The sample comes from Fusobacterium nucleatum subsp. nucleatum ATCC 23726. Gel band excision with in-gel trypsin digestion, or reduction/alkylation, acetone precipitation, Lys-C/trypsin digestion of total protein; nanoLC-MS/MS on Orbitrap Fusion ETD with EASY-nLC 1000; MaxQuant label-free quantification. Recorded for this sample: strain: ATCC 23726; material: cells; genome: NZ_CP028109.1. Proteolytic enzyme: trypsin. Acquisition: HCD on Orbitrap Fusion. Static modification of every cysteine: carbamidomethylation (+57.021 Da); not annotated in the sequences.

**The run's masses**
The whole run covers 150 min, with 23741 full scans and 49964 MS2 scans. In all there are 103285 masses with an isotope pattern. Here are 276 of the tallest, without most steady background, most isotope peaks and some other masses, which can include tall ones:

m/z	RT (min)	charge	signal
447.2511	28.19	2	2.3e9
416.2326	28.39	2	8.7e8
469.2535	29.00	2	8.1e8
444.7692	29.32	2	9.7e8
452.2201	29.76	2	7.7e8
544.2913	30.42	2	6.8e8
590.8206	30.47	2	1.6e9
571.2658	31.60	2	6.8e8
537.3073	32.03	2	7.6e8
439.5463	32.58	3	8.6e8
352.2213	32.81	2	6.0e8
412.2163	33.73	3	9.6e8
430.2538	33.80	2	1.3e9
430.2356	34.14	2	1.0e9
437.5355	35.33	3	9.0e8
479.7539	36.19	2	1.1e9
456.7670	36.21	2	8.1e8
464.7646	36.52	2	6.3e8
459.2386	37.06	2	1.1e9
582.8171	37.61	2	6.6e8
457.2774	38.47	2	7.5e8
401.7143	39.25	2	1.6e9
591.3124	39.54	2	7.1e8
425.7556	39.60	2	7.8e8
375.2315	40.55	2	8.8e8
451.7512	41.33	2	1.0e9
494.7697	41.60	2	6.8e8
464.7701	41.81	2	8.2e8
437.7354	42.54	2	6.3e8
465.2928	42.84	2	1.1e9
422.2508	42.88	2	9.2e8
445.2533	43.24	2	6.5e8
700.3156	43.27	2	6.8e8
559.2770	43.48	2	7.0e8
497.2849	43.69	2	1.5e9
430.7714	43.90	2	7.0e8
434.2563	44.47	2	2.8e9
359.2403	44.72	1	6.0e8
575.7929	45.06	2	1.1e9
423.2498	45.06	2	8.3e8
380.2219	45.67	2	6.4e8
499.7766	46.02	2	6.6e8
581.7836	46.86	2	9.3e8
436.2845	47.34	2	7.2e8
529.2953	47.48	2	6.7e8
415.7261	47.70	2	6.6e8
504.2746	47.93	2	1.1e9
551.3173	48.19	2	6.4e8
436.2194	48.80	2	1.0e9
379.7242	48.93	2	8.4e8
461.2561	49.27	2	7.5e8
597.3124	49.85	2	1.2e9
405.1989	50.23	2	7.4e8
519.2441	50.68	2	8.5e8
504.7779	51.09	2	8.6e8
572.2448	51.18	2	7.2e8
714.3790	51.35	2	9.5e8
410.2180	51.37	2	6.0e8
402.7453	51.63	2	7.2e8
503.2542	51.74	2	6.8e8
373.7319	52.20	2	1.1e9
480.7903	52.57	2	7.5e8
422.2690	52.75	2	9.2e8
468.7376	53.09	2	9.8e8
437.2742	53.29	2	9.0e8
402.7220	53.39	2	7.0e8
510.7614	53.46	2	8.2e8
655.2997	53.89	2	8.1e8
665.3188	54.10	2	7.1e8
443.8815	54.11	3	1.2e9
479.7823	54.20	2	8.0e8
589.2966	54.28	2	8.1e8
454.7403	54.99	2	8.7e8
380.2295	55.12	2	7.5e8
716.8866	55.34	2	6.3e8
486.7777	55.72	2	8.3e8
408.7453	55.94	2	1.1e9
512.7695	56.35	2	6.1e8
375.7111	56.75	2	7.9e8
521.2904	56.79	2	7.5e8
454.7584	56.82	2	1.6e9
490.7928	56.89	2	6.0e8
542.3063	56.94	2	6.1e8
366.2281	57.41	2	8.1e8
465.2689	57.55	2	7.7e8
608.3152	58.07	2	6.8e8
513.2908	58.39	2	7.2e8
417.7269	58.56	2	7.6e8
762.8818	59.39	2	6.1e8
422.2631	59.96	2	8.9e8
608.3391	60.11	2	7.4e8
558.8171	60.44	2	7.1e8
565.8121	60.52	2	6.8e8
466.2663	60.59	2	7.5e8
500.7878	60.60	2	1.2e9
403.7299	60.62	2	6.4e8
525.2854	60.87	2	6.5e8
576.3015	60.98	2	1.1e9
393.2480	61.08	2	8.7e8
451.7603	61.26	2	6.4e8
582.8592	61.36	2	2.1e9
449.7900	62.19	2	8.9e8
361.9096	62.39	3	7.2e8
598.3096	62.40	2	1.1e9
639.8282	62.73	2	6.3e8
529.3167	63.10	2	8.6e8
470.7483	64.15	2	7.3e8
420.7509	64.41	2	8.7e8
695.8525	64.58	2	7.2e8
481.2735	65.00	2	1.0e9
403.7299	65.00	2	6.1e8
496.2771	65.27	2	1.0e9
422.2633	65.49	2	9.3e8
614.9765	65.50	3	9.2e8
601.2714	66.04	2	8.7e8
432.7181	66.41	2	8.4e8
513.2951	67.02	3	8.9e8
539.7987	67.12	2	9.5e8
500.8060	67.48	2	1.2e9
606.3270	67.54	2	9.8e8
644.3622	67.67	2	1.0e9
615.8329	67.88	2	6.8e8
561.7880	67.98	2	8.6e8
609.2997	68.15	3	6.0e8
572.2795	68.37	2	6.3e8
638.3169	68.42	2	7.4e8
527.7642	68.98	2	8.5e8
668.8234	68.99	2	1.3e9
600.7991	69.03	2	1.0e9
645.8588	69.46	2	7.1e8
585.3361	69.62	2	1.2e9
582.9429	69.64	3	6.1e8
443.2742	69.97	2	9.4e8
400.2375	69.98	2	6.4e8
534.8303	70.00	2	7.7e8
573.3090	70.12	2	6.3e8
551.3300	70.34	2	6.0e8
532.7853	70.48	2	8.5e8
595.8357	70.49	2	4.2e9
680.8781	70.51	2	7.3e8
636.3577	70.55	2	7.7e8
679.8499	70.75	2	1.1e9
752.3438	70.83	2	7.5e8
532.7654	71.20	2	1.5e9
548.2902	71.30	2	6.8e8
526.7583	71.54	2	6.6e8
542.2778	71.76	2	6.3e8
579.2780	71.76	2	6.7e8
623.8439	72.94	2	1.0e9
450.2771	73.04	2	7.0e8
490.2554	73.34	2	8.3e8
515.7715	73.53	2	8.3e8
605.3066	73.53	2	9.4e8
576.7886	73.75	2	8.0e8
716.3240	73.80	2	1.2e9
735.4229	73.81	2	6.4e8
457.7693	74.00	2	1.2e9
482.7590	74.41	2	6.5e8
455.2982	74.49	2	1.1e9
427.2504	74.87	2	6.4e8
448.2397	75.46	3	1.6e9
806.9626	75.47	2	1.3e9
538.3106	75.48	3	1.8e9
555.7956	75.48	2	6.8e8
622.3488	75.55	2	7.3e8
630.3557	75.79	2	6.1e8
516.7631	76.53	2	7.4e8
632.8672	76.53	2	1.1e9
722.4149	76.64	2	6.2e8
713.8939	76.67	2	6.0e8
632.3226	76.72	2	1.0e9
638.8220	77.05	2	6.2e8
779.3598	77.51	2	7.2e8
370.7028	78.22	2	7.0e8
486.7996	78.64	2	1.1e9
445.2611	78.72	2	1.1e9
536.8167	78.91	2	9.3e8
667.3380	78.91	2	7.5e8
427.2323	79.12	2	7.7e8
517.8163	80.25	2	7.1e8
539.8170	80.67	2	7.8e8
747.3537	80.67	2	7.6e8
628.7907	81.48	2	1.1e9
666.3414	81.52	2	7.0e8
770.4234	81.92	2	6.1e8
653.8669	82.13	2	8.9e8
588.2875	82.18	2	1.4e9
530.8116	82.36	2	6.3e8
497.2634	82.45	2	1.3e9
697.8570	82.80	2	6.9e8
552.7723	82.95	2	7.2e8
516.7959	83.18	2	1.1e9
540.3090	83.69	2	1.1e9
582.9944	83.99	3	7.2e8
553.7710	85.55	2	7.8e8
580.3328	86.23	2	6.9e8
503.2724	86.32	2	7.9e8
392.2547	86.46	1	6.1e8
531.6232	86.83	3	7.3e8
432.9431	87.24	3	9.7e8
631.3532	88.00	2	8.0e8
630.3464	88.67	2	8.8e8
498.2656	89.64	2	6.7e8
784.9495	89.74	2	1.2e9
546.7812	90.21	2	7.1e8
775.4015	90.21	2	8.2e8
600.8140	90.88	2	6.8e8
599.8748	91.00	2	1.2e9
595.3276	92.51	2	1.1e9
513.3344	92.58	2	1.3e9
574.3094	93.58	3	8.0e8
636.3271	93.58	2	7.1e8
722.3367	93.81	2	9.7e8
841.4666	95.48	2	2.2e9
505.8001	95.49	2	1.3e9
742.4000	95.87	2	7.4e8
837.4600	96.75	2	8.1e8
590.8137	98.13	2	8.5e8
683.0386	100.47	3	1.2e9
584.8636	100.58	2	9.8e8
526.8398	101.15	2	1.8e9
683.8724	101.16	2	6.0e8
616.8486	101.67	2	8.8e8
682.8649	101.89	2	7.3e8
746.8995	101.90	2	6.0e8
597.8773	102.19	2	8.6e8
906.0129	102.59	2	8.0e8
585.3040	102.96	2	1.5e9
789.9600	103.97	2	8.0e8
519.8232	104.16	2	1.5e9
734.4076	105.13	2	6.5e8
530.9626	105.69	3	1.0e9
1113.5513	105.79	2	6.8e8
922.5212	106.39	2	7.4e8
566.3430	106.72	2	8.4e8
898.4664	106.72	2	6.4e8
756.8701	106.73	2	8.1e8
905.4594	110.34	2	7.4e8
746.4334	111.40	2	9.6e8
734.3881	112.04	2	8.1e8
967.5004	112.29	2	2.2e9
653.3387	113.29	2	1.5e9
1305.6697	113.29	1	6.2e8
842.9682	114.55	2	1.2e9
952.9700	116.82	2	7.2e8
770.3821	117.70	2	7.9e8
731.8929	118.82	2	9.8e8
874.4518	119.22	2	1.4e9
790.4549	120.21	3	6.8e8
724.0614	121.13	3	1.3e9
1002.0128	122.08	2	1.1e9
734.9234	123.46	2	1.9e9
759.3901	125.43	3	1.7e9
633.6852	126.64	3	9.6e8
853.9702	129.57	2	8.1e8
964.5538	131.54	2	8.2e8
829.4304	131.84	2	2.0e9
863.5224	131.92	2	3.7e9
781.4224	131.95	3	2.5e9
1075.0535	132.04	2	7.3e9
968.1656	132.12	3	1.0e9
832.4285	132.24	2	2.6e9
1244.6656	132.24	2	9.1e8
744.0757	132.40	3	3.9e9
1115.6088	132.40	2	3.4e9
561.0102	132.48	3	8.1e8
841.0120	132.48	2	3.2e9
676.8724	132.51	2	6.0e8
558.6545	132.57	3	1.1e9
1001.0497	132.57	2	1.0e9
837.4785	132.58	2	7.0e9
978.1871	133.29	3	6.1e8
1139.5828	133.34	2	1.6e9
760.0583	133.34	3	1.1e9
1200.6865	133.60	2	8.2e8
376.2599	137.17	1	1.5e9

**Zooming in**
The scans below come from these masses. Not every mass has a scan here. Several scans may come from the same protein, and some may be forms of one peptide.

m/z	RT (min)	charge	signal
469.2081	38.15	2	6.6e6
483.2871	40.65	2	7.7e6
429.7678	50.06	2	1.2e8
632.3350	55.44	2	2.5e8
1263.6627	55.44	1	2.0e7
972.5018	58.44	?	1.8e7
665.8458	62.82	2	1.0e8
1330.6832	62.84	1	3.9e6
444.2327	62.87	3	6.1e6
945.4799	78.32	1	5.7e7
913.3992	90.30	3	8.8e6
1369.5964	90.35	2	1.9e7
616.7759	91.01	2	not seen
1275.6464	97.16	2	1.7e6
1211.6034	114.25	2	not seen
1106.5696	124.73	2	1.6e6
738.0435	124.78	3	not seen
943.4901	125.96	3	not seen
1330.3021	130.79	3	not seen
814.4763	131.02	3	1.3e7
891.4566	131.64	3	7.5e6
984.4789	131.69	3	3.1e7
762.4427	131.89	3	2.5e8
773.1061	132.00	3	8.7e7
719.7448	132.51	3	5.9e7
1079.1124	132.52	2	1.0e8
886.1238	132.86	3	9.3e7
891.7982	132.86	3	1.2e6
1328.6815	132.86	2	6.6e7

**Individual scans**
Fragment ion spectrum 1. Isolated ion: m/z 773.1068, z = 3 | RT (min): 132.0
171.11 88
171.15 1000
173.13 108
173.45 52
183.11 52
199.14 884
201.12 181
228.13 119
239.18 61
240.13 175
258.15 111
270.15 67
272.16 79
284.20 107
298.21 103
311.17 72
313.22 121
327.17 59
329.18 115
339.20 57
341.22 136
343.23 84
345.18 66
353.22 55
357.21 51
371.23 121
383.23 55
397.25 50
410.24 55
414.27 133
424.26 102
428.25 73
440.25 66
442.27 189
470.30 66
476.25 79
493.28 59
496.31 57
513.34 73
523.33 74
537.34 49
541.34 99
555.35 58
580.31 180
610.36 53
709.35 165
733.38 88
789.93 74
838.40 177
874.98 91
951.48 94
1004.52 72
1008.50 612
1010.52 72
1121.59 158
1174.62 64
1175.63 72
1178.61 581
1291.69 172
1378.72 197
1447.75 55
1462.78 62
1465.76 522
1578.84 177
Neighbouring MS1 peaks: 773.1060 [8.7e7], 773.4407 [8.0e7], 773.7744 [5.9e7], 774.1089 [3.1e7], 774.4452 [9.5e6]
Marked peaks: 171.11 is internal GL, 171.15 is a2, 173.13 is internal VT-CO, 183.11 is internal VT-H2O, 199.14 is b2, 201.12 is internal VT, 228.13 is internal GLG, 240.13 is internal VTG-H2O, 258.15 is internal VTG, 272.16 is internal TGL, 284.20 is internal LGL, 298.21 is b3, 329.18 is internal TGLG, 341.22 is internal GLGL, 345.18 is internal SSLG, 357.21 is internal VVTG, 371.23 is internal VTGL, 493.28 is y3, 580.31 is y4, 709.35 is y5, 733.38 is y13++, 789.93 is y14++, 838.40 is y6, 874.98 is y16++, 951.48 is y7, 1008.50 is y8, 1121.59 is y9, 1178.61 is y10, 1291.69 is y11, 1378.72 is y12, 1447.75 is y13-H2O, 1465.76 is y13, 1578.84 is y14
Suggested sequence: VVVTGLGLISSLGIGLEESW(diox)KK
Estimated confidence: fairly confident

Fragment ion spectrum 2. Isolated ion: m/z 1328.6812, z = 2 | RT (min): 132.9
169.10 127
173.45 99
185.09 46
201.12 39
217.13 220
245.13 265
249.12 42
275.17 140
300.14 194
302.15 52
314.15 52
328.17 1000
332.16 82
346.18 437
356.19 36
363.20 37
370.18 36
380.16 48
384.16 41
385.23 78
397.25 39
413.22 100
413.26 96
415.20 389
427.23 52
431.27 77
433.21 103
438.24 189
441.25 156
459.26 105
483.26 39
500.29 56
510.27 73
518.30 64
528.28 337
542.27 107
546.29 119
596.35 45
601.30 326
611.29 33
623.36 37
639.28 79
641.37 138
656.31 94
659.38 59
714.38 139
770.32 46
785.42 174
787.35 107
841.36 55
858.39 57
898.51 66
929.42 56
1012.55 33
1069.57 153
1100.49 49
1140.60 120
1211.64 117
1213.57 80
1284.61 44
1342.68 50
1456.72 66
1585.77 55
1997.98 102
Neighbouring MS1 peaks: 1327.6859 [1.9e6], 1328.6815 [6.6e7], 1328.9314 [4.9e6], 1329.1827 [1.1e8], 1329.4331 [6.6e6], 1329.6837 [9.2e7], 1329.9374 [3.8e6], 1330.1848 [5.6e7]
Marked peaks: 201.12 is b2, 275.17 is y3, 300.14 is internal PAM, 314.15 is internal SPF-H2O, 328.17 is internal PFT-H2O, 332.16 is internal SPF, 346.18 is internal PFT, 356.19 is internal AGNI, 384.16 is internal YYG, 413.22 is internal IPAM, 427.23 is b4-H2O, 433.21 is internal SPFT, 438.24 is y4, 459.26 is internal PFTI, 518.30 is a5, 528.28 is b5-H2O, 542.27 is internal PAMIE, 546.29 is b5, 601.30 is y5, 641.37 is b6-H2O, 656.31 is internal PAMIEN, 659.38 is b6, 714.38 is y6, 785.42 is y7, 898.51 is y8, 1012.55 is y9, 1069.57 is y10, 1140.60 is y11, 1211.64 is y12, 1342.68 is y13, 1456.72 is y14, 1585.77 is y15, 1997.98 is y19
Suggested sequence: ISPFTIPAMIENMAAGNIAIYYGAK
Estimated confidence: confident

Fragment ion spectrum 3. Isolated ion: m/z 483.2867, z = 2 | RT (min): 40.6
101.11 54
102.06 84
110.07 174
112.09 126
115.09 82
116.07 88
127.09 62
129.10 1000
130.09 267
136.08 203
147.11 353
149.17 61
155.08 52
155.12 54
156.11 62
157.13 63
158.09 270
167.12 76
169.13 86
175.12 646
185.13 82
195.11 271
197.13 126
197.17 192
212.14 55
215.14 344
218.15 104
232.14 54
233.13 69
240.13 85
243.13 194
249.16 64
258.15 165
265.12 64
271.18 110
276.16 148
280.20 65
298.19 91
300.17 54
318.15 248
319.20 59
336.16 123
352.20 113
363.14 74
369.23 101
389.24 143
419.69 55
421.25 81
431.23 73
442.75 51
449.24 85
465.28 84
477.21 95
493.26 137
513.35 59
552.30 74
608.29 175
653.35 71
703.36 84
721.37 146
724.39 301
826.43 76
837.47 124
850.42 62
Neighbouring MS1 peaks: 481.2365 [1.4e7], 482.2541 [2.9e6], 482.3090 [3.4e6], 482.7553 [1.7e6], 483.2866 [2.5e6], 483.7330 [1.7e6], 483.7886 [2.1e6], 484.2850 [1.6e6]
Marked peaks: 101.11 is a1, 102.06 is imm. E, 129.10 is y1-H2O, 130.09 is y1-NH3, 136.08 is imm. Y, 147.11 is y1, 258.15 is y2-H2O, 276.16 is y2, 318.15 is internal ATY-H2O, 336.16 is internal ATY, 389.24 is y3, 449.24 is internal IATY, 552.30 is y4, 653.35 is y5, 724.39 is y6, 837.47 is y7
Suggested sequence: KIATYIEK
Estimated confidence: confident
Likely interfering peptide: IEIDSSTAK (2+), giving 218.15 is y2, 243.13 is b2, 319.20 is y3, 493.26 is y5, 608.29 is y6, 721.37 is y7, 850.42 is y8

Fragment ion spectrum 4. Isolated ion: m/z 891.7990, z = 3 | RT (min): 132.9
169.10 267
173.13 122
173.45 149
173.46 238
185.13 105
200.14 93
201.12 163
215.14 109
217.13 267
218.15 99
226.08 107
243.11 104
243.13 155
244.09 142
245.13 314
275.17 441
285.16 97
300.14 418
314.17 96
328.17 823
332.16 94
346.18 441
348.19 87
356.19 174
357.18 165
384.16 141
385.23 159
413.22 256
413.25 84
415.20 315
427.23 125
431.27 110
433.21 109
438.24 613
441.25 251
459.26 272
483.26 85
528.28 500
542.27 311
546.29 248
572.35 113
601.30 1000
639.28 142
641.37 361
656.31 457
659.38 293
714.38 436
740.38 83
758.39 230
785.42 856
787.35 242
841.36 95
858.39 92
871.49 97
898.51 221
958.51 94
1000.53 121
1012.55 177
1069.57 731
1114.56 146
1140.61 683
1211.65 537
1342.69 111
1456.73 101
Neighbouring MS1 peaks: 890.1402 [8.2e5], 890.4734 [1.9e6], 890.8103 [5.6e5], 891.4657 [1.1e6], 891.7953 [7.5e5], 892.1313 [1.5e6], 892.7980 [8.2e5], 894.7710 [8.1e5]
Marked peaks: 169.10 is internal PA, 173.13 is a2, 185.13 is internal IA, 200.14 is y2-H2O, 201.12 is b2, 215.14 is internal TI, 217.13 is internal PF-CO, 218.15 is y2, 226.08 is internal EN-H2O, 243.11 is internal AGN, 243.13 is internal IE, 244.09 is internal EN, 245.13 is internal PF, 275.17 is y3, 285.16 is internal GNI, 328.17 is internal PFT-H2O, 332.16 is internal SPF, 346.18 is internal PFT, 348.19 is internal AIY, 356.19 is internal AGNI, 357.18 is internal IEN, 384.16 is internal YYG, 427.23 is b4-H2O, 433.21 is internal SPFT, 438.24 is y4, 459.26 is internal PFTI, 528.28 is b5-H2O, 546.29 is b5, 601.30 is y5, 641.37 is b6-H2O, 659.38 is b6, 714.38 is y6, 785.42 is y7, 898.51 is y8, 1012.55 is y9, 1069.57 is y10, 1114.56 is y21++, 1140.61 is y11, 1211.65 is y12, 1342.69 is y13, 1456.73 is y14
Suggested sequence: ISPFTIPAM(ox)IENMAAGNIAIYYGAK at M+1
Estimated confidence: leaning
Alternatives: ISPFTIPAMIENM(ox)AAGNIAIYYGAK at M+1 - doubtful
Localization is not certain.

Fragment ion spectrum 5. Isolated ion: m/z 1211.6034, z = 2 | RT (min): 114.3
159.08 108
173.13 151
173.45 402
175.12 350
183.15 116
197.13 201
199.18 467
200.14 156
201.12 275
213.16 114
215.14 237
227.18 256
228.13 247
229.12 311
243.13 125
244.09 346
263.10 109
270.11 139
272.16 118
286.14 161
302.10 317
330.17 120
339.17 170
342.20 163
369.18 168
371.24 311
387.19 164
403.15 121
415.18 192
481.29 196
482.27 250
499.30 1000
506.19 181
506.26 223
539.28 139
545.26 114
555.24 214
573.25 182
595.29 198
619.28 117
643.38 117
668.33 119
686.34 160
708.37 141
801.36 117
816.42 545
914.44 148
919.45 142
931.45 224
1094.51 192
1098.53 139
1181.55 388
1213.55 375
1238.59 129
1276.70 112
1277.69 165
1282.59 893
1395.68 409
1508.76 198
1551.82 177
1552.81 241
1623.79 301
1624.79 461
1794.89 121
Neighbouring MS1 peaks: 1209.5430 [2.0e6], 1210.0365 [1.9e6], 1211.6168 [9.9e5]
Marked peaks: 159.08 is internal TG, 175.12 is y1, 197.13 is internal PV, 199.18 is a2, 201.12 is internal ID-CO, 215.14 is internal IT, 227.18 is b2, 229.12 is internal ID, 244.09 is internal DQ, 272.16 is internal TGI, 286.14 is internal IDG, 302.10 is internal DGE, 342.20 is b3, 371.24 is y3, 387.19 is internal TGID, 403.15 is internal DGET, 415.18 is internal IDGE, 481.29 is y4-H2O, 499.30 is y4, 668.33 is b7-H2O, 686.34 is b7, 816.42 is y7, 914.44 is b9, 931.45 is y8, 1094.51 is y9, 1098.53 is y20++, 1181.55 is y10, 1282.59 is y11, 1395.68 is y12, 1508.76 is y13, 1623.79 is y14, 1624.79 is y14 M+1
Suggested sequence: LIDGETGIDLITSYDTTDQPVR
Estimated confidence: confident

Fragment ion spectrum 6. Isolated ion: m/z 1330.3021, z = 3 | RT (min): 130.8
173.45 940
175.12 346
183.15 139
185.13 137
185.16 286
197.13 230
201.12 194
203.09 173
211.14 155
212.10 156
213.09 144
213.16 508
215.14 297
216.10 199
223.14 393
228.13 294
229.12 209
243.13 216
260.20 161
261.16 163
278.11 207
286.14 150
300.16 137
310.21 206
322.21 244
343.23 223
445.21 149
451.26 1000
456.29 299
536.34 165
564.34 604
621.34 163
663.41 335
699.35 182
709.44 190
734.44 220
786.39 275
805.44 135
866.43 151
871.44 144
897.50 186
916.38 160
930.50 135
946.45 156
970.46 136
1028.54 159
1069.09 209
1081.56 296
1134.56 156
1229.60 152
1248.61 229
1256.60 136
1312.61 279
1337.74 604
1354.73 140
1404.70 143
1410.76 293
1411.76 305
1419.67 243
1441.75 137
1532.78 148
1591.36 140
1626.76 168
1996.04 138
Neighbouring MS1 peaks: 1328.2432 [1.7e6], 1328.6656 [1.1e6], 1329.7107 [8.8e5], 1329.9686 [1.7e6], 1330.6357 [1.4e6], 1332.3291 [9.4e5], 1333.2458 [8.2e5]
Marked peaks: 175.12 is y1, 185.13 is b2, 300.16 is b3, 1134.56 is b19++
Suggested sequence: ALDDVGVELGRYIRLCNYCSGLCM(ox)PEIAAMGALER
Estimated confidence: doubtful
Alternatives: MALEDANFKIDETNADDVGVLVSAGVGGIEIM(ox)EEQYK at M+2 - doubtful
The fragments do not clearly separate these candidates.

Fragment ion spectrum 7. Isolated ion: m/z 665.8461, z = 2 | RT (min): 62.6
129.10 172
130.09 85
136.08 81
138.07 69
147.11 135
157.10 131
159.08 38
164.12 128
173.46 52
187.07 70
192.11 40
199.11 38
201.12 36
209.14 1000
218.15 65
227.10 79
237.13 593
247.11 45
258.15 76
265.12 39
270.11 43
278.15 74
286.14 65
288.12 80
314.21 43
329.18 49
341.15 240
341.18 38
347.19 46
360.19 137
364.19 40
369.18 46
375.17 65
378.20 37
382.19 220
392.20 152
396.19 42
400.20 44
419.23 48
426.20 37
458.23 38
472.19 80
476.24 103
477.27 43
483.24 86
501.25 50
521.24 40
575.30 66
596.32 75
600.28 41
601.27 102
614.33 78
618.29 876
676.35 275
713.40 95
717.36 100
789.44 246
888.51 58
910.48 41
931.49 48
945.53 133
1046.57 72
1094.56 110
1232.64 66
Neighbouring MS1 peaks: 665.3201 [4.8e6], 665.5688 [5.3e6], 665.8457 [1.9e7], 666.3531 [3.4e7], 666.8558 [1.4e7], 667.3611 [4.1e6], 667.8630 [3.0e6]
Marked peaks: 129.10 is y1-H2O, 130.09 is y1-NH3, 136.08 is imm. Y, 147.11 is y1, 199.11 is internal PE-CO, 209.14 is a2, 227.10 is internal PE, 237.13 is b2, 247.11 is internal YT-H2O, 265.12 is internal YT, 278.15 is y2, 314.21 is internal TIV, 341.15 is internal PEN, 360.19 is internal YTI-H2O, 364.19 is internal VYT, 375.17 is y3-NH3, 378.20 is internal YTI, 382.19 is b3-H2O, 392.20 is y3, 400.20 is b3, 472.19 is internal PENM, 477.27 is internal VYTI, 483.24 is b4-H2O, 501.25 is b4, 521.24 is y4, 596.32 is b5-H2O, 600.28 is y5-H2O, 601.27 is y5-NH3, 614.33 is b5, 618.29 is y5, 713.40 is b6, 717.36 is y6, 931.49 is y8, 1094.56 is y9
Suggested sequence: HVYTIVPENMK
Estimated confidence: confident

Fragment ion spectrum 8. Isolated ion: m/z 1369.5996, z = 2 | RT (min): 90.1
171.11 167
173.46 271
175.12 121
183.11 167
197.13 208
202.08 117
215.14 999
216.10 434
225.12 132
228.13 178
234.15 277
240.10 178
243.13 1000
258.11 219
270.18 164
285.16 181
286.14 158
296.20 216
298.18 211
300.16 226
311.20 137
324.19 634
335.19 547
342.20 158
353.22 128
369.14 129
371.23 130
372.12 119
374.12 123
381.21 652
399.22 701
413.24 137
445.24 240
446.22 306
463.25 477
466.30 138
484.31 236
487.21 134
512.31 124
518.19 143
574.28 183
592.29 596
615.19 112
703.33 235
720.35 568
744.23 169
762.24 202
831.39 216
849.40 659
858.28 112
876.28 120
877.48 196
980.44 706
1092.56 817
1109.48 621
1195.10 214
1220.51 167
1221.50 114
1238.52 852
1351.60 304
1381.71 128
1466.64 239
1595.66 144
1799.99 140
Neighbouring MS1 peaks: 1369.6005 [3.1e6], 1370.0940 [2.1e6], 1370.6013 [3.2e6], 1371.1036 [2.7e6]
Marked peaks: 171.11 is internal GI, 215.14 is a2, 216.10 is internal NT, 225.12 is b2-H2O, 228.13 is internal IN, 234.15 is y2, 240.10 is internal EQ-H2O, 243.13 is b2, 258.11 is internal EQ, 270.18 is internal LVG, 285.16 is internal GIN, 324.19 is b3-H2O, 335.19 is y3, 342.20 is b3, 371.23 is a4, 374.12 is internal DEE, 381.21 is b4-H2O, 399.22 is b4, 445.24 is y4-H2O, 446.22 is y4-NH3, 463.25 is y4, 484.31 is a5, 512.31 is b5, 518.19 is internal EMEQ, 574.28 is y5-H2O, 592.29 is y5, 703.33 is y6-NH3, 720.35 is y6, 831.39 is y7-H2O, 849.40 is y7, 980.44 is y8, 1109.48 is y9, 1220.51 is y10-H2O, 1221.50 is y10-NH3, 1238.52 is y10, 1351.60 is y11, 1466.64 is y12
Suggested sequence: ELVGINTGDDEEDIEEMEQEQTSK
Estimated confidence: confident

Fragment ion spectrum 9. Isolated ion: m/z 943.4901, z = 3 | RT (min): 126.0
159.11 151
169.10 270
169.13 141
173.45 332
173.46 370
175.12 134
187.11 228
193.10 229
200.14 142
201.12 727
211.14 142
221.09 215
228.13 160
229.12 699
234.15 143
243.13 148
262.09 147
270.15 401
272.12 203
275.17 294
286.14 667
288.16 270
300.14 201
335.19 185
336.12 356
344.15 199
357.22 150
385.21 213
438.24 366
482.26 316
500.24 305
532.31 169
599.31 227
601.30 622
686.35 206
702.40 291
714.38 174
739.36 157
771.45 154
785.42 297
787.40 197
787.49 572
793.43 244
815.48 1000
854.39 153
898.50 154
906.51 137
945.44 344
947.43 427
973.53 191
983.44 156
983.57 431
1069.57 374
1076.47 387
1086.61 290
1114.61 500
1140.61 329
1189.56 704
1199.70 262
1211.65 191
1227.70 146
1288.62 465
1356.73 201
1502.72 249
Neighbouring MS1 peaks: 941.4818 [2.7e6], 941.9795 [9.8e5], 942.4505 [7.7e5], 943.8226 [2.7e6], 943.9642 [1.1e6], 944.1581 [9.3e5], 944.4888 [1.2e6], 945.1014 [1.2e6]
Compared with scan 2, the neutral mass is about 172.10 Da heavier. Recurring here: scan 2's y4, y5, y6, y7, y8, y10, y11 and y12.
Marked peaks: 200.14 is y2-H2O, 201.12 is y2-NH3, 275.17 is y3, 300.14 is internal PAM, 438.24 is y4, 601.30 is y5, 702.40 is b6, 714.38 is y6, 785.42 is y7, 787.49 is a7, 815.48 is b7, 898.50 is y8, 983.57 is b9, 1069.57 is y10, 1086.61 is a10, 1114.61 is b10, 1140.61 is y11, 1199.70 is a11, 1211.65 is y12, 1227.70 is b11, 1356.73 is b12
Suggested sequence: RISPFTIPAMIENM(ox)AAGNIAIYYGAK
Estimated confidence: confident
Likely interfering peptide: DLGVDVVLECTGFFTSK (2+), giving 229.12 is b2, 234.15 is y2, 286.14 is b3, 335.19 is y3, 385.21 is b4, 482.26 is y4, 500.24 is b5, 599.31 is b6, 686.35 is y6, 787.40 is y7, 947.43 is y8, 1076.47 is y9, 1189.56 is y10, 1288.62 is y11, 1502.72 is y13

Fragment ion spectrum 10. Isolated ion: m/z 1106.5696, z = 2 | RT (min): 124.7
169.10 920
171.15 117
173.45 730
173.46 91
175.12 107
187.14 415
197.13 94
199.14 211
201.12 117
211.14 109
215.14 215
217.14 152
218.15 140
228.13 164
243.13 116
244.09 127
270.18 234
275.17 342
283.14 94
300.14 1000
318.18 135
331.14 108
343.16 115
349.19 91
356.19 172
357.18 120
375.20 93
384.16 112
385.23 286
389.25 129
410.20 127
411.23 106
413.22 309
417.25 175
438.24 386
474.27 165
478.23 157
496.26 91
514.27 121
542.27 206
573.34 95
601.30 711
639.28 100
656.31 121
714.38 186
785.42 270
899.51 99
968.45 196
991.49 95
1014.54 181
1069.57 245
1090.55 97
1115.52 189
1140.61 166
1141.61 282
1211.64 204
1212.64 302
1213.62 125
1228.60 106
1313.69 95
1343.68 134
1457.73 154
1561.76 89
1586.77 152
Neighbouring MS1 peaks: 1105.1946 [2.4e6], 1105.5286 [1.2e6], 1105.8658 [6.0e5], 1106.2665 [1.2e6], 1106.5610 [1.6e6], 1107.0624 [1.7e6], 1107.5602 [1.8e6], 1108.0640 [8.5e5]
Relative to scan 2, the neutral mass is about 444.22 Da lighter. Shared peaks include scan 2's y3, y4, y5, y6, y7, y10, y11 and y12.
Marked peaks: 187.14 is a2, 197.13 is b2-H2O, 201.12 is y2-NH3, 215.14 is b2, 218.15 is y2, 275.17 is y3, 300.14 is internal PAM, 331.14 is internal MAAG, 356.19 is internal AGNI, 357.18 is internal IEN, 384.16 is internal YYG, 413.22 is internal IPAM, 438.24 is y4, 496.26 is b5-H2O, 514.27 is b5, 542.27 is internal PAMIE, 601.30 is y5, 656.31 is internal PAMIEN, 714.38 is y6, 785.42 is y7, 1069.57 is y10, 1140.61 is y11, 1211.64 is y12, 1212.64 is y12 M+1
Suggested sequence: TIPAMIENMAAGNIAIYYGAK
Estimated confidence: fairly confident

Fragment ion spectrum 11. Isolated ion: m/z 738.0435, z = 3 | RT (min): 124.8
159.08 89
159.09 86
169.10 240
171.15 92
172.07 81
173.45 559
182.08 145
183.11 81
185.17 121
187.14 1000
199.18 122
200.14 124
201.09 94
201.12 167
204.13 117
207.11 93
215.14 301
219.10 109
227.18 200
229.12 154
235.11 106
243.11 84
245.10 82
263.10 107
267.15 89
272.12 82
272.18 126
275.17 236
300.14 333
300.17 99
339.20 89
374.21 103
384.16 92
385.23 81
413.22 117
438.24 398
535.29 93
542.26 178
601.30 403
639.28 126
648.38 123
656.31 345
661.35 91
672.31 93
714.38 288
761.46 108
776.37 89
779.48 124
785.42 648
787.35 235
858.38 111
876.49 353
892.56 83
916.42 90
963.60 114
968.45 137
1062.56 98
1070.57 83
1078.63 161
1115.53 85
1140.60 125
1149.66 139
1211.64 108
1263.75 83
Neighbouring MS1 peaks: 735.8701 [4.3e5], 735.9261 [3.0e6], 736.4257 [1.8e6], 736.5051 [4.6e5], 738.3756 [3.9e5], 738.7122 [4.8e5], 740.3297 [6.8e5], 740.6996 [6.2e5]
Same neutral mass as scan 10, at another charge and at about the same time. Shared peaks include scan 10's b2, y3, y4, y5, y6, y7, y11 and y12.
Marked peaks: 187.14 is a2, 200.14 is y2-H2O, 201.12 is y2-NH3, 215.14 is b2, 243.11 is internal AGN, 275.17 is y3, 300.14 is internal PAM, 384.16 is internal YYG, 413.22 is internal IPAM, 438.24 is y4, 535.29 is y10++, 542.26 is internal PAMIE, 601.30 is y5, 656.31 is internal PAMIEN, 714.38 is y6, 785.42 is y7, 1140.60 is y11, 1211.64 is y12
Suggested sequence: TIPAMIENMAAGNIAIYYGAK
Estimated confidence: fairly confident

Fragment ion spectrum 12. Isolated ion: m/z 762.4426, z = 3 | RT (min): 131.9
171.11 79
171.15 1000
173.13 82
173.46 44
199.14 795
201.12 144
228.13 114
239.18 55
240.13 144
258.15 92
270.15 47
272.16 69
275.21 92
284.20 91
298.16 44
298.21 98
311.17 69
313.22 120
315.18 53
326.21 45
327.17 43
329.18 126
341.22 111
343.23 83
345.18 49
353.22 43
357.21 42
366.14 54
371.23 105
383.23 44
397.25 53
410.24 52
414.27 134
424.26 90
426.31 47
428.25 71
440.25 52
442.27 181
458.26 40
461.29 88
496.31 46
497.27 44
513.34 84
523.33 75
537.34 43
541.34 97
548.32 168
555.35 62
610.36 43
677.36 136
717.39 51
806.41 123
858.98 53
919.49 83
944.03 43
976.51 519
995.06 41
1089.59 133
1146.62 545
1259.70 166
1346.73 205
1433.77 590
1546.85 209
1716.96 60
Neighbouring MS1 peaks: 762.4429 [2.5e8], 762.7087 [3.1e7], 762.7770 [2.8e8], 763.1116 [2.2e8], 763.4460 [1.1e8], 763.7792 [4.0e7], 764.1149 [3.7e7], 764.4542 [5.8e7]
Against scan 1, this peptide measures about 31.99 Da lighter. The peaks in common include scan 1's b2 and b3. Shifted by that mass: that scan's y3 to 461.29, y4 to 548.32, y5 to 677.36, y6 to 806.41, y7 to 919.49.
Marked peaks: 171.11 is internal GL, 171.15 is a2, 173.13 is internal VT-CO, 199.14 is b2, 201.12 is internal VT, 228.13 is internal GLG, 240.13 is internal VTG-H2O, 258.15 is internal VTG, 272.16 is internal TGL, 275.21 is y2, 284.20 is internal LGL, 298.21 is b3, 315.18 is internal WK, 329.18 is internal TGLG, 341.22 is internal GLGL, 345.18 is internal SSLG, 357.21 is internal VVTG, 371.23 is internal VTGL, 461.29 is y3, 548.32 is y4, 677.36 is y5, 717.39 is y13++, 806.41 is y6, 858.98 is y16++, 919.49 is y7, 944.03 is y18++, 976.51 is y8, 1089.59 is y9, 1146.62 is y10, 1259.70 is y11, 1346.73 is y12, 1433.77 is y13, 1546.85 is y14, 1716.96 is y16
Suggested sequence: VVVTGLGLISSLGIGLEESWKK
Estimated confidence: confident

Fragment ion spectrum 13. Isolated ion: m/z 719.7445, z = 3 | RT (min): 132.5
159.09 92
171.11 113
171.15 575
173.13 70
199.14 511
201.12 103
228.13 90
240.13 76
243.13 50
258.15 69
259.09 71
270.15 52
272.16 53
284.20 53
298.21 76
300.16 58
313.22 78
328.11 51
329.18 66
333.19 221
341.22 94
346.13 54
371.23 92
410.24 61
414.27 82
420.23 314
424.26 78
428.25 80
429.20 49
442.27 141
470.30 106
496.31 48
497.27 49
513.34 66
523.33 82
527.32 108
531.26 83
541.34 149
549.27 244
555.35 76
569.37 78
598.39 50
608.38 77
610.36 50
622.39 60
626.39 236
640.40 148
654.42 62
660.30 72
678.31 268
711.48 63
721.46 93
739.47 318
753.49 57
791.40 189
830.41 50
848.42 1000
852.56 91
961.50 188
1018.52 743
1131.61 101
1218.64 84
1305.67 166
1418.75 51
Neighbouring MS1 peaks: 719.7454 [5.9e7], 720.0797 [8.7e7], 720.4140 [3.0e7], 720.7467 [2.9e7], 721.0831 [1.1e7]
Against scan 12, this peptide measures about 128.09 Da lighter. Recurring here: scan 12's b2 and b3. Moved by the same mass: that scan's y3 to 333.19 (y2 here), y4 to 420.23 (y3 here), y5 to 549.27 (y4 here), y6 to 678.31 (y5 here), y7 to 791.40 (y6 here).
Marked peaks: 159.09 is imm. W, 171.11 is internal GL, 171.15 is a2, 173.13 is internal VT-CO, 199.14 is b2, 201.12 is internal VT, 228.13 is internal GLG, 240.13 is internal VTG-H2O, 243.13 is internal LE, 258.15 is internal VTG, 259.09 is internal EE, 272.16 is internal TGL, 284.20 is internal LGL, 298.21 is b3, 300.16 is internal GLE, 328.11 is internal EES-H2O, 329.18 is internal TGLG, 333.19 is y2, 341.22 is internal GLGL, 346.13 is internal EES, 371.23 is internal VTGL, 420.23 is y3, 429.20 is internal GLEE, 531.26 is y4-H2O, 549.27 is y4, 569.37 is b6, 598.39 is a7, 608.38 is b7-H2O, 626.39 is b7, 660.30 is y5-H2O, 678.31 is y5, 711.48 is a8, 721.46 is b8-H2O, 739.47 is b8, 791.40 is y6, 830.41 is y7-H2O, 848.42 is y7, 852.56 is b9, 961.50 is y8, 1018.52 is y9, 1131.61 is y10, 1218.64 is y11, 1305.67 is y12, 1418.75 is y13
Suggested sequence: VVVTGLGLISSLGIGLEESWK
Estimated confidence: confident

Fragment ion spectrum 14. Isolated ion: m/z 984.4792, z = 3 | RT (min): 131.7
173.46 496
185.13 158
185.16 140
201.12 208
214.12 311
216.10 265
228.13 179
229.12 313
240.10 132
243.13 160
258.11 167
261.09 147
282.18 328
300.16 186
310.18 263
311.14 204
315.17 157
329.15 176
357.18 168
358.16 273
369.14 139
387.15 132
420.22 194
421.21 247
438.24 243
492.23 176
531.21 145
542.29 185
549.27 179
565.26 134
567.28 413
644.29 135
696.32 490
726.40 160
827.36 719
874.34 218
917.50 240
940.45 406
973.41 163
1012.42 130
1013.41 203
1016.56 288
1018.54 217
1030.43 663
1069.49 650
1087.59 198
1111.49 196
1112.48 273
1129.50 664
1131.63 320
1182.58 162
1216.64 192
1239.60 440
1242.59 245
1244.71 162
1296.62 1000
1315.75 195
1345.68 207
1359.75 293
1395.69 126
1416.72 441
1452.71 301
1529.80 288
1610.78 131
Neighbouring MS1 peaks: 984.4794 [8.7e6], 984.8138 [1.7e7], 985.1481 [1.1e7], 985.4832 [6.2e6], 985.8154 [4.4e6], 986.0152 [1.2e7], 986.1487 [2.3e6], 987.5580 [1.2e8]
Marked peaks: 201.12 is a2, 214.12 is internal GVG, 216.10 is internal TN, 228.13 is internal AGV, 229.12 is b2, 240.10 is internal EQ-H2O, 243.13 is internal IE, 258.11 is internal EQ, 261.09 is internal ME, 300.16 is internal GIE, 310.18 is y2, 315.17 is internal VSAG, 357.18 is internal GGIE, 358.16 is b3, 369.14 is internal EEQ-H2O, 387.15 is internal EEQ, 420.22 is y3-H2O, 421.21 is y3-NH3, 438.24 is y3, 549.27 is y4-H2O, 567.28 is y4, 644.29 is b6, 696.32 is y5, 827.36 is y6, 874.34 is b8, 940.45 is y7, 973.41 is b9, 1012.42 is b10-H2O, 1013.41 is b10-NH3, 1030.43 is b10, 1069.49 is y8, 1111.49 is b11-H2O, 1112.48 is b11-NH3, 1129.50 is b11, 1182.58 is y9, 1239.60 is y10, 1242.59 is b12, 1296.62 is y11, 1395.69 is y12, 1452.71 is y13, 1610.78 is y15
Suggested sequence: IDETNADDVGVLVSAGVGGIEIMEEQYK
Estimated confidence: confident

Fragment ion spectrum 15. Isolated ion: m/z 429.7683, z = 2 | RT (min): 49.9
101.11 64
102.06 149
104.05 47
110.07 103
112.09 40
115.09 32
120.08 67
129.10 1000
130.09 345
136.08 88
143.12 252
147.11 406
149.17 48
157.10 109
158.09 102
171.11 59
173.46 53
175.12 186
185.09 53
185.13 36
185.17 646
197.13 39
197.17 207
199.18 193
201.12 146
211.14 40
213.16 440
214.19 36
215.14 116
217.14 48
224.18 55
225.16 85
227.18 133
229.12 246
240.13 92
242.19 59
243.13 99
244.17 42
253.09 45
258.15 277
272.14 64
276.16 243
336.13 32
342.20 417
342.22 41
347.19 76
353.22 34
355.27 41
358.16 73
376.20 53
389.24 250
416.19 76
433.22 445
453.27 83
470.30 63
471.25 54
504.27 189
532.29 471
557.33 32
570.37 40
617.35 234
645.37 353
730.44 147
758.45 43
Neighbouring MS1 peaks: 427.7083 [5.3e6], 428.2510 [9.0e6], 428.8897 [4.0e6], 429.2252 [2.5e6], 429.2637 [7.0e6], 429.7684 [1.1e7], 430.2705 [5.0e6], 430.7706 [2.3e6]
Marked peaks: 101.11 is a1, 102.06 is imm. E, 129.10 is y1-H2O, 130.09 is y1-NH3, 147.11 is y1, 214.19 is a2, 224.18 is b2-H2O, 225.16 is b2-NH3, 242.19 is b2, 258.15 is y2-H2O, 276.16 is y2, 342.20 is internal LID, 355.27 is b3, 358.16 is internal DLE, 389.24 is y3, 453.27 is b4-NH3, 470.30 is b4, 471.25 is internal IDLE, 504.27 is y4, 617.35 is y5, 730.44 is y6
Suggested sequence: KLIDLEK
Estimated confidence: fairly confident
Alternatives: KIIDIEK - doubtful
Leucine and isoleucine cannot be told apart here.
Likely interfering peptide: VLIVGSGGR (2+), giving 175.12 is y1, 213.16 is b2, 376.20 is y4, 433.22 is y5, 532.29 is y6, 645.37 is y7, 758.45 is y8

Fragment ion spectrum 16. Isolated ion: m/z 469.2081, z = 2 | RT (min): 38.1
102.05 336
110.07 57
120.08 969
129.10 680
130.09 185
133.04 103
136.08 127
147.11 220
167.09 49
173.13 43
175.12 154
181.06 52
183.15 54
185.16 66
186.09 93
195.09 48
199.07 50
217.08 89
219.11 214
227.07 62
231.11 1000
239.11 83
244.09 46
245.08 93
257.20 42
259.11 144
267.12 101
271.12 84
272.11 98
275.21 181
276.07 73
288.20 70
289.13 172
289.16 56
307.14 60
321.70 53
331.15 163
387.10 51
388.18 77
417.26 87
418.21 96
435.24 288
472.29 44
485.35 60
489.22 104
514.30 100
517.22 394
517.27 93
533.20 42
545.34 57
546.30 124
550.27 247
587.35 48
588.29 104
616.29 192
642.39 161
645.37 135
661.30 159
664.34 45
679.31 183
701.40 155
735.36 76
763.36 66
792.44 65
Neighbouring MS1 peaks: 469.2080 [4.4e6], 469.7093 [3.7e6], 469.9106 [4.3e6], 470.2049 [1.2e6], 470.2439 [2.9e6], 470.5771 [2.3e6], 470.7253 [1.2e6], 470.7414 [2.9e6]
Marked peaks: 102.05 is imm. E, 120.08 is imm. F, 129.10 is y1-H2O, 130.09 is y1-NH3, 133.04 is imm. C(cam), 147.11 is y1, 217.08 is internal ED-CO, 227.07 is internal ED-H2O, 231.11 is a2, 245.08 is internal ED, 257.20 is y2-H2O, 259.11 is b2, 275.21 is y2, 276.07 is internal DC, 289.13 is internal CK, 331.15 is y5-H2O++, 435.24 is y3, 533.20 is internal EDCK, 550.27 is y4, 661.30 is y5-H2O, 679.31 is y5
Suggested sequence: (pyro)-QFEDCKK
Estimated confidence: confident
Likely interfering peptide: RCAEVFVENRK (3+), giving 388.18 is b3, 417.26 is y3, 517.22 is b4, 546.30 is y4, 616.29 is b5, 645.37 is y5, 763.36 is b6, 792.44 is y6

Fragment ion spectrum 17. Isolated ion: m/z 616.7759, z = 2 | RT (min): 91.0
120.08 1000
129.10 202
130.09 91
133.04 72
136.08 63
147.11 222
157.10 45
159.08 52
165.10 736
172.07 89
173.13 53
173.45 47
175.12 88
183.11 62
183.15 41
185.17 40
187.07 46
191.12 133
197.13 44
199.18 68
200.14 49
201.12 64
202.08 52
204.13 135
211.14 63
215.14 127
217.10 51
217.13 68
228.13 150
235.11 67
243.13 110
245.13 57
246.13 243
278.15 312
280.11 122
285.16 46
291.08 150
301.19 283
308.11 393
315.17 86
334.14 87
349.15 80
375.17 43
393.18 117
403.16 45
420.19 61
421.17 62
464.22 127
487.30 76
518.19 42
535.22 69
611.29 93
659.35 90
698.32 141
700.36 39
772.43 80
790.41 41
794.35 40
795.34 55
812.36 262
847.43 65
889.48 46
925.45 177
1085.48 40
Marked peaks: 120.08 is imm. F, 129.10 is y1-H2O, 130.09 is y1-NH3, 133.04 is imm. C(cam), 147.11 is y1, 159.08 is internal AN(deam)-CO, 187.07 is internal AN(deam), 200.14 is internal IN-CO, 202.08 is internal NS, 217.10 is internal SF-H2O, 228.13 is internal IN, 235.11 is internal SF, 278.15 is y2, 280.11 is a2, 308.11 is b2, 315.17 is internal INS, 334.14 is internal FAN(deam), 349.15 is internal NSF, 375.17 is y3-H2O, 393.18 is y3, 420.19 is internal NSFA, 421.17 is internal SFAN(deam), 464.22 is y4, 611.29 is y5, 698.32 is y6, 794.35 is y7-H2O, 795.34 is y7-NH3, 812.36 is y7, 925.45 is y8, 1085.48 is y9
Suggested sequence: FCINSFAN(deam)MK
Estimated confidence: confident

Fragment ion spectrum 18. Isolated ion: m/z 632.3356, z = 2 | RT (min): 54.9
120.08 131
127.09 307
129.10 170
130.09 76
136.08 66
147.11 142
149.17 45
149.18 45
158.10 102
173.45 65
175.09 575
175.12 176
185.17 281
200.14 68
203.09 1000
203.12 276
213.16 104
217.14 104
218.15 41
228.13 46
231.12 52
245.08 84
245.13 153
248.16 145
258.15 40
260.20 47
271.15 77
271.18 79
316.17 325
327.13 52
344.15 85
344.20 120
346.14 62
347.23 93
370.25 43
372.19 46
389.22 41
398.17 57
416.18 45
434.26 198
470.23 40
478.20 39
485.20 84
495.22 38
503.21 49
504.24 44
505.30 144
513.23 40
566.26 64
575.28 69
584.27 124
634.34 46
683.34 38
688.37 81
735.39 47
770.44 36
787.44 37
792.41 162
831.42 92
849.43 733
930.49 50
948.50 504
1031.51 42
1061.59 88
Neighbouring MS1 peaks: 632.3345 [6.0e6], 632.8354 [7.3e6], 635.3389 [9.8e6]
Marked peaks: 129.10 is y1-H2O, 130.09 is y1-NH3, 147.11 is y1, 175.09 is a2, 185.17 is internal IV-CO, 203.09 is b2, 213.16 is internal IV, 217.14 is internal MI-CO, 245.13 is internal MI, 248.16 is y2, 258.15 is internal ASV, 316.17 is b3, 344.20 is internal MIV, 347.23 is y3, 434.26 is y4, 505.30 is y5, 634.34 is y6, 735.39 is y7, 792.41 is y8, 831.42 is y9-H2O, 849.43 is y9, 930.49 is y10-H2O, 948.50 is y10, 1061.59 is y11
Suggested sequence: AMIVGGTEASVTK
Estimated confidence: confident

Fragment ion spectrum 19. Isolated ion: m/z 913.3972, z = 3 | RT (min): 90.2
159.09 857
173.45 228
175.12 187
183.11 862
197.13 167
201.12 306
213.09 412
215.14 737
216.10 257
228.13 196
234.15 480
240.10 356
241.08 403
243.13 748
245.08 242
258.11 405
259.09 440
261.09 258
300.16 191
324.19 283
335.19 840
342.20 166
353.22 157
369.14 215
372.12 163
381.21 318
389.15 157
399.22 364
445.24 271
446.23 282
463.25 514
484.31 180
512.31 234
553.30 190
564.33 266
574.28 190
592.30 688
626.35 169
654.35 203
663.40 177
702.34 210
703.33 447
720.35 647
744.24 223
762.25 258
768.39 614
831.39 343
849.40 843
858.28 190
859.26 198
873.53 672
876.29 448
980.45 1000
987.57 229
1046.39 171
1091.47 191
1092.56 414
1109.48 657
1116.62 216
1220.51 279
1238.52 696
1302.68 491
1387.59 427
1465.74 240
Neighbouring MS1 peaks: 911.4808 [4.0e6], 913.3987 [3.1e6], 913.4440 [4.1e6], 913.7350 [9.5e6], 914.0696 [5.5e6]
Same neutral mass as scan 8, in a different charge state and at about the same time. Shared peaks include scan 8's y2, y3, y4, y5, y6, y7, y9 and y10.
Marked peaks: 215.14 is a2, 216.10 is internal NT, 228.13 is internal IN, 234.15 is y2, 240.10 is internal EQ-H2O, 241.08 is internal EE-H2O, 243.13 is b2, 245.08 is internal DE, 258.11 is internal EQ, 259.09 is internal EE, 261.09 is internal EM, 324.19 is b3-H2O, 335.19 is y3, 342.20 is b3, 381.21 is b4-H2O, 389.15 is internal MEQ, 399.22 is b4, 445.24 is y4-H2O, 446.23 is y4-NH3, 463.25 is y4, 484.31 is a5, 512.31 is b5, 574.28 is y5-H2O, 592.30 is y5, 626.35 is b6, 702.34 is y6-H2O, 703.33 is y6-NH3, 720.35 is y6, 831.39 is y7-H2O, 849.40 is y7, 1091.47 is y9-H2O, 1109.48 is y9, 1220.51 is y10-H2O, 1238.52 is y10, 1387.59 is b13
Suggested sequence: ELVGINTGDDEEDIEEMEQEQTSK
Estimated confidence: confident

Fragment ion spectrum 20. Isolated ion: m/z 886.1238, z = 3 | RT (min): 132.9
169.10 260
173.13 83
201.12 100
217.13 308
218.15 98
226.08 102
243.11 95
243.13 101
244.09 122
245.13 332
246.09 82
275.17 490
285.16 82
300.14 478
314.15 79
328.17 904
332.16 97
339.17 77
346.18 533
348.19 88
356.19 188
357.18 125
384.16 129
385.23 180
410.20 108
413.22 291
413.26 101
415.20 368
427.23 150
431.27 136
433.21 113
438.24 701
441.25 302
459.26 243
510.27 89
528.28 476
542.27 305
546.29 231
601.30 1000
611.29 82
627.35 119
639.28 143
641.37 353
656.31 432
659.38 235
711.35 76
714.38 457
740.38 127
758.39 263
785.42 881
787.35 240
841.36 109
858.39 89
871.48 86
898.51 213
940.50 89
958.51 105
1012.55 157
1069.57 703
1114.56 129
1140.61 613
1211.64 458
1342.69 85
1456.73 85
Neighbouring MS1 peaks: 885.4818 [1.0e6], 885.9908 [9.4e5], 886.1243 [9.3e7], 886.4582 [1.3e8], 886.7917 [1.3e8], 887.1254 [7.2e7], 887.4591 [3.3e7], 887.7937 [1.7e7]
The same neutral mass as scan 2, at another charge and at about the same time. Recurring here: that scan's y7, y8, y9, y10, y11, y12, y13 and y14.
Marked peaks: 169.10 is internal PA, 173.13 is a2, 201.12 is b2, 217.13 is internal PF-CO, 218.15 is y2, 226.08 is internal EN-H2O, 243.11 is internal AGN, 243.13 is internal IE, 244.09 is internal EN, 245.13 is internal PF, 246.09 is internal NM, 275.17 is y3, 285.16 is internal GNI, 300.14 is internal PAM, 314.15 is internal AAGN, 328.17 is internal PFT-H2O, 332.16 is internal SPF, 339.17 is internal IEN-H2O, 346.18 is internal PFT, 348.19 is internal AIY, 356.19 is internal AGNI, 357.18 is internal IEN, 384.16 is internal YYG, 413.22 is internal IPAM, 427.23 is b4-H2O, 433.21 is internal SPFT, 438.24 is y4, 459.26 is internal PFTI, 528.28 is b5-H2O, 542.27 is internal PAMIE, 546.29 is b5, 601.30 is y5, 627.35 is internal PFTIPA, 641.37 is b6-H2O, 656.31 is internal PAMIEN, 659.38 is b6, 714.38 is y6, 785.42 is y7, 898.51 is y8, 940.50 is b9-H2O, 958.51 is b9, 1012.55 is y9, 1069.57 is y10, 1140.61 is y11, 1211.64 is y12, 1342.69 is y13, 1456.73 is y14
Suggested sequence: ISPFTIPAMIENMAAGNIAIYYGAK
Estimated confidence: confident

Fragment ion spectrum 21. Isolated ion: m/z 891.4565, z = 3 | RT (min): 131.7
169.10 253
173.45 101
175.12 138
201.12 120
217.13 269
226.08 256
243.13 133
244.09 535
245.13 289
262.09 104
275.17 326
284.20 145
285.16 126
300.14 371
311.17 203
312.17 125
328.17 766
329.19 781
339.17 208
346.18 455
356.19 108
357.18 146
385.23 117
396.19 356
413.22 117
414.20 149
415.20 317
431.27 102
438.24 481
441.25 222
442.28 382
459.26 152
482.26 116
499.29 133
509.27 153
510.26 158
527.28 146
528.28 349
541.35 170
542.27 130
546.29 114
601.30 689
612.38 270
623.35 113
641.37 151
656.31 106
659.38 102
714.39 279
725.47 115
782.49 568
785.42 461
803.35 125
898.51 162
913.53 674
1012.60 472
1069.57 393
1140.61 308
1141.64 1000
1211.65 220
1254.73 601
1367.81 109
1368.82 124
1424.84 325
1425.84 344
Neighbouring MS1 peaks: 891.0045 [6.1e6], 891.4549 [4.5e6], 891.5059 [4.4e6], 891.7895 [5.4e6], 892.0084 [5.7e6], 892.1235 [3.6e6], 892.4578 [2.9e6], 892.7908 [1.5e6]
Against scan 20, this peptide measures about 16.00 Da heavier. Shared peaks include that scan's y4, y5, y6, y7, y8, y10, y11 and y12.
Marked peaks: 201.12 is b2, 275.17 is y3, 285.16 is internal GNI, 300.14 is internal PAM, 328.17 is internal PFT-H2O, 339.17 is internal IEN-H2O, 346.18 is internal PFT, 356.19 is internal AGNI, 357.18 is internal IEN, 413.22 is internal IPAM, 438.24 is y4, 459.26 is internal PFTI, 528.28 is b5-H2O, 542.27 is internal PAMIE, 546.29 is b5, 601.30 is y5, 641.37 is b6-H2O, 656.31 is internal PAMIEN, 659.38 is b6, 714.39 is y6, 785.42 is y7, 898.51 is y8, 1069.57 is y10, 1140.61 is y11, 1211.65 is y12
Suggested sequence: ISPFTIPAMIENM(ox)AAGNIAIYYGAK
Estimated confidence: tentative
Alternatives: ISPFTIPAM(ox)IENMAAGNIAIYYGAK - tentative
Localization is not certain.

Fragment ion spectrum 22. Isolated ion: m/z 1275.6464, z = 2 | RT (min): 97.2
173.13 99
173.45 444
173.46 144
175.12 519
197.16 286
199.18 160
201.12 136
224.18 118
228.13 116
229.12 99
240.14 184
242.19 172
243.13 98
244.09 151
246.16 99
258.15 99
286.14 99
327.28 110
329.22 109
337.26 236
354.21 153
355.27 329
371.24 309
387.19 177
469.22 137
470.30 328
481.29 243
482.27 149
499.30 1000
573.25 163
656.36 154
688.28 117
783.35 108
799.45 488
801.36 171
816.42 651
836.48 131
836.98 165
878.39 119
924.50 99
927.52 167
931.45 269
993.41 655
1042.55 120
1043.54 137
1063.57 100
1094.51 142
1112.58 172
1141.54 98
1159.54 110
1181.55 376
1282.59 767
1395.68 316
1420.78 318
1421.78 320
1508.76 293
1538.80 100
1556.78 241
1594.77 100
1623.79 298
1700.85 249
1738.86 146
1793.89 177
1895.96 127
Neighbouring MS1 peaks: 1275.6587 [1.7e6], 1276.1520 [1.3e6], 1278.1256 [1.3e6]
Relative to scan 5, the neutral mass is about 128.09 Da heavier. Shared peaks include scan 5's y7, y8, y9, y10, y11, y12, y13 and y14. Moved by the same mass: that scan's b2 to 355.27 (b3 here), b3 to 470.30 (b4 here), b9 to 1042.55 (b10 here).
Marked peaks: 175.12 is y1, 201.12 is internal ID-CO, 224.18 is b2-H2O, 229.12 is internal ID, 242.19 is b2, 244.09 is internal DQ, 286.14 is internal IDG, 327.28 is a3, 337.26 is b3-H2O, 354.21 is y3-NH3, 355.27 is b3, 371.24 is y3, 387.19 is internal TGID, 470.30 is b4, 481.29 is y4-H2O, 482.27 is y4-NH3, 499.30 is y4, 656.36 is b6, 816.42 is y7, 927.52 is b9, 931.45 is y8, 1042.55 is b10, 1043.54 is b10 M+1, 1094.51 is y9, 1181.55 is y10, 1282.59 is y11, 1395.68 is y12, 1508.76 is y13, 1623.79 is y14, 1793.89 is y16
Suggested sequence: KLIDGETGIDLITSYDTTDQPVR
Estimated confidence: confident

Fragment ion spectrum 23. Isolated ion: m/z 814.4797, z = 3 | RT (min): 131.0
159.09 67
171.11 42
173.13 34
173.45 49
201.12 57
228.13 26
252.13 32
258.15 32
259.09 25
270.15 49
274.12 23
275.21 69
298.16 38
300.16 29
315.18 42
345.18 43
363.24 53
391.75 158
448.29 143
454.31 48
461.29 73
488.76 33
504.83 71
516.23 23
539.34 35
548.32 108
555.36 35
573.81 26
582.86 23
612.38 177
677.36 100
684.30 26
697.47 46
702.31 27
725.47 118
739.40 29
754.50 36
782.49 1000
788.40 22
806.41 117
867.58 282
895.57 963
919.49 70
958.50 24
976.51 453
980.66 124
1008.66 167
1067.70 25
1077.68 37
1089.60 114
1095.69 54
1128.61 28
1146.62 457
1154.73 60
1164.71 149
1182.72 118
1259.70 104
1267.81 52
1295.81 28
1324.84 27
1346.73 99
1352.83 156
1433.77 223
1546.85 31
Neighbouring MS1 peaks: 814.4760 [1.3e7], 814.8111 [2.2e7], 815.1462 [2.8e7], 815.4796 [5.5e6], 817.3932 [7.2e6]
Relative to scan 12, this peptide measures about 156.11 Da heavier. Recurring here: scan 12's y7, y8, y9, y10, y11, y12, y13 and y14. Shifted by that mass: scan 12's b3 to 454.31 (b4 here).
Marked peaks: 159.09 is imm. W, 171.11 is internal GL, 173.13 is internal VT-CO, 201.12 is internal VT, 228.13 is internal GLG, 258.15 is internal VTG, 259.09 is internal EE, 274.12 is internal SW, 275.21 is y2, 300.16 is internal GLE, 315.18 is internal WK, 345.18 is internal SSLG, 363.24 is b7++, 391.75 is b8++, 448.29 is b9++, 454.31 is b4, 461.29 is y3, 488.76 is y8++, 504.83 is b10++, 539.34 is b11-H2O++, 548.32 is y4, 555.36 is b5, 573.81 is y10++, 582.86 is b12-H2O++, 612.38 is b6, 677.36 is y5, 697.47 is a7, 725.47 is b7, 754.50 is a8, 782.49 is b8, 788.40 is y6-H2O, 806.41 is y6, 867.58 is a9, 895.57 is b9, 919.49 is y7, 958.50 is y8-H2O, 976.51 is y8, 980.66 is a10, 1008.66 is b10, 1067.70 is a11, 1077.68 is b11-H2O, 1089.60 is y9, 1095.69 is b11, 1128.61 is y10-H2O, 1146.62 is y10, 1154.73 is a12, 1164.71 is b12-H2O, 1182.72 is b12, 1259.70 is y11, 1267.81 is a13, 1295.81 is b13, 1324.84 is a14, 1346.73 is y12, 1352.83 is b14, 1433.77 is y13, 1546.85 is y14
Suggested sequence: RVVVTGLGLISSLGIGLEESWKK
Estimated confidence: confident

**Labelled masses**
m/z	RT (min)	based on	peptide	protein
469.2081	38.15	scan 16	(pyro)-QFEDCKK	Cell division protein SepF (D5RAH2)
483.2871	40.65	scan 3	KIATYIEK	Cell division protein SepF (D5RAH2)
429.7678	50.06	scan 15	KLIDLEK	Cell division protein SepF (D5RAH2)
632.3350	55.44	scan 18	AMIVGGTEASVTK	fabF
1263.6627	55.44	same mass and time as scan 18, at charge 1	AMIVGGTEASVTK	fabF
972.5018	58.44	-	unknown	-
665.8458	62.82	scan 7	HVYTIVPENMK	Cell division protein SepF (D5RAH2)
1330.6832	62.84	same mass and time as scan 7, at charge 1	HVYTIVPENMK	Cell division protein SepF (D5RAH2)
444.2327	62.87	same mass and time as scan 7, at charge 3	HVYTIVPENMK	Cell division protein SepF (D5RAH2)
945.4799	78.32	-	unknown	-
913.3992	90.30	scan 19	ELVGINTGDDEEDIEEMEQEQTSK	Cell division protein SepF (D5RAH2)
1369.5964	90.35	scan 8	ELVGINTGDDEEDIEEMEQEQTSK	Cell division protein SepF (D5RAH2)
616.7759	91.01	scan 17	FCINSFAN(deam)MK	fabF
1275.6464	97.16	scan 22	KLIDGETGIDLITSYDTTDQPVR	fabF
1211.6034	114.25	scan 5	LIDGETGIDLITSYDTTDQPVR	fabF
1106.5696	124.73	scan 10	TIPAMIENMAAGNIAIYYGAK	fabF
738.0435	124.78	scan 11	TIPAMIENMAAGNIAIYYGAK	fabF
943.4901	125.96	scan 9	RISPFTIPAMIENM(ox)AAGNIAIYYGAK	fabF
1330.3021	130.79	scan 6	ALDDVGVELGRYIRLCNYCSGLCM(ox)PEIAAMGALER (only a guess)	-
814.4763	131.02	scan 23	RVVVTGLGLISSLGIGLEESWKK	fabF
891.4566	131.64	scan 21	ISPFTIPAMIENM(ox)AAGNIAIYYGAK (site uncertain)	fabF
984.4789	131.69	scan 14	IDETNADDVGVLVSAGVGGIEIMEEQYK	fabF
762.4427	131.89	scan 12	VVVTGLGLISSLGIGLEESWKK	fabF
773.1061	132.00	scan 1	VVVTGLGLISSLGIGLEESW(diox)KK	fabF
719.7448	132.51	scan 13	VVVTGLGLISSLGIGLEESWK	fabF
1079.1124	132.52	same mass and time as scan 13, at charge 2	VVVTGLGLISSLGIGLEESWK	fabF
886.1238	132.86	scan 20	ISPFTIPAMIENMAAGNIAIYYGAK	fabF
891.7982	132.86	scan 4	ISPFTIPAM(ox)IENMAAGNIAIYYGAK at M+1 (site uncertain)	fabF
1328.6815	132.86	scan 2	ISPFTIPAMIENMAAGNIAIYYGAK	fabF

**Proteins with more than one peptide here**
- Scans 1, 2, 4, 5, 9, 10, 11, 12, 13, 14, 17, 18, 20, 21, 22 and 23: 11 peptides of 3-oxoacyl-[acyl-carrier-protein] synthase 2 (fabF, D5RC74). These scans cover residues 3-47, 92-119, 128-153 and 184-206 of its 413 residues.
- Scans 3, 7, 8, 15, 16 and 19: 5 peptides of Cell division protein SepF (HMPREF0397_0207, D5RAH2). These scans cover residues 9-32, 62-75, 115-125 and 136-142 of its 150 residues.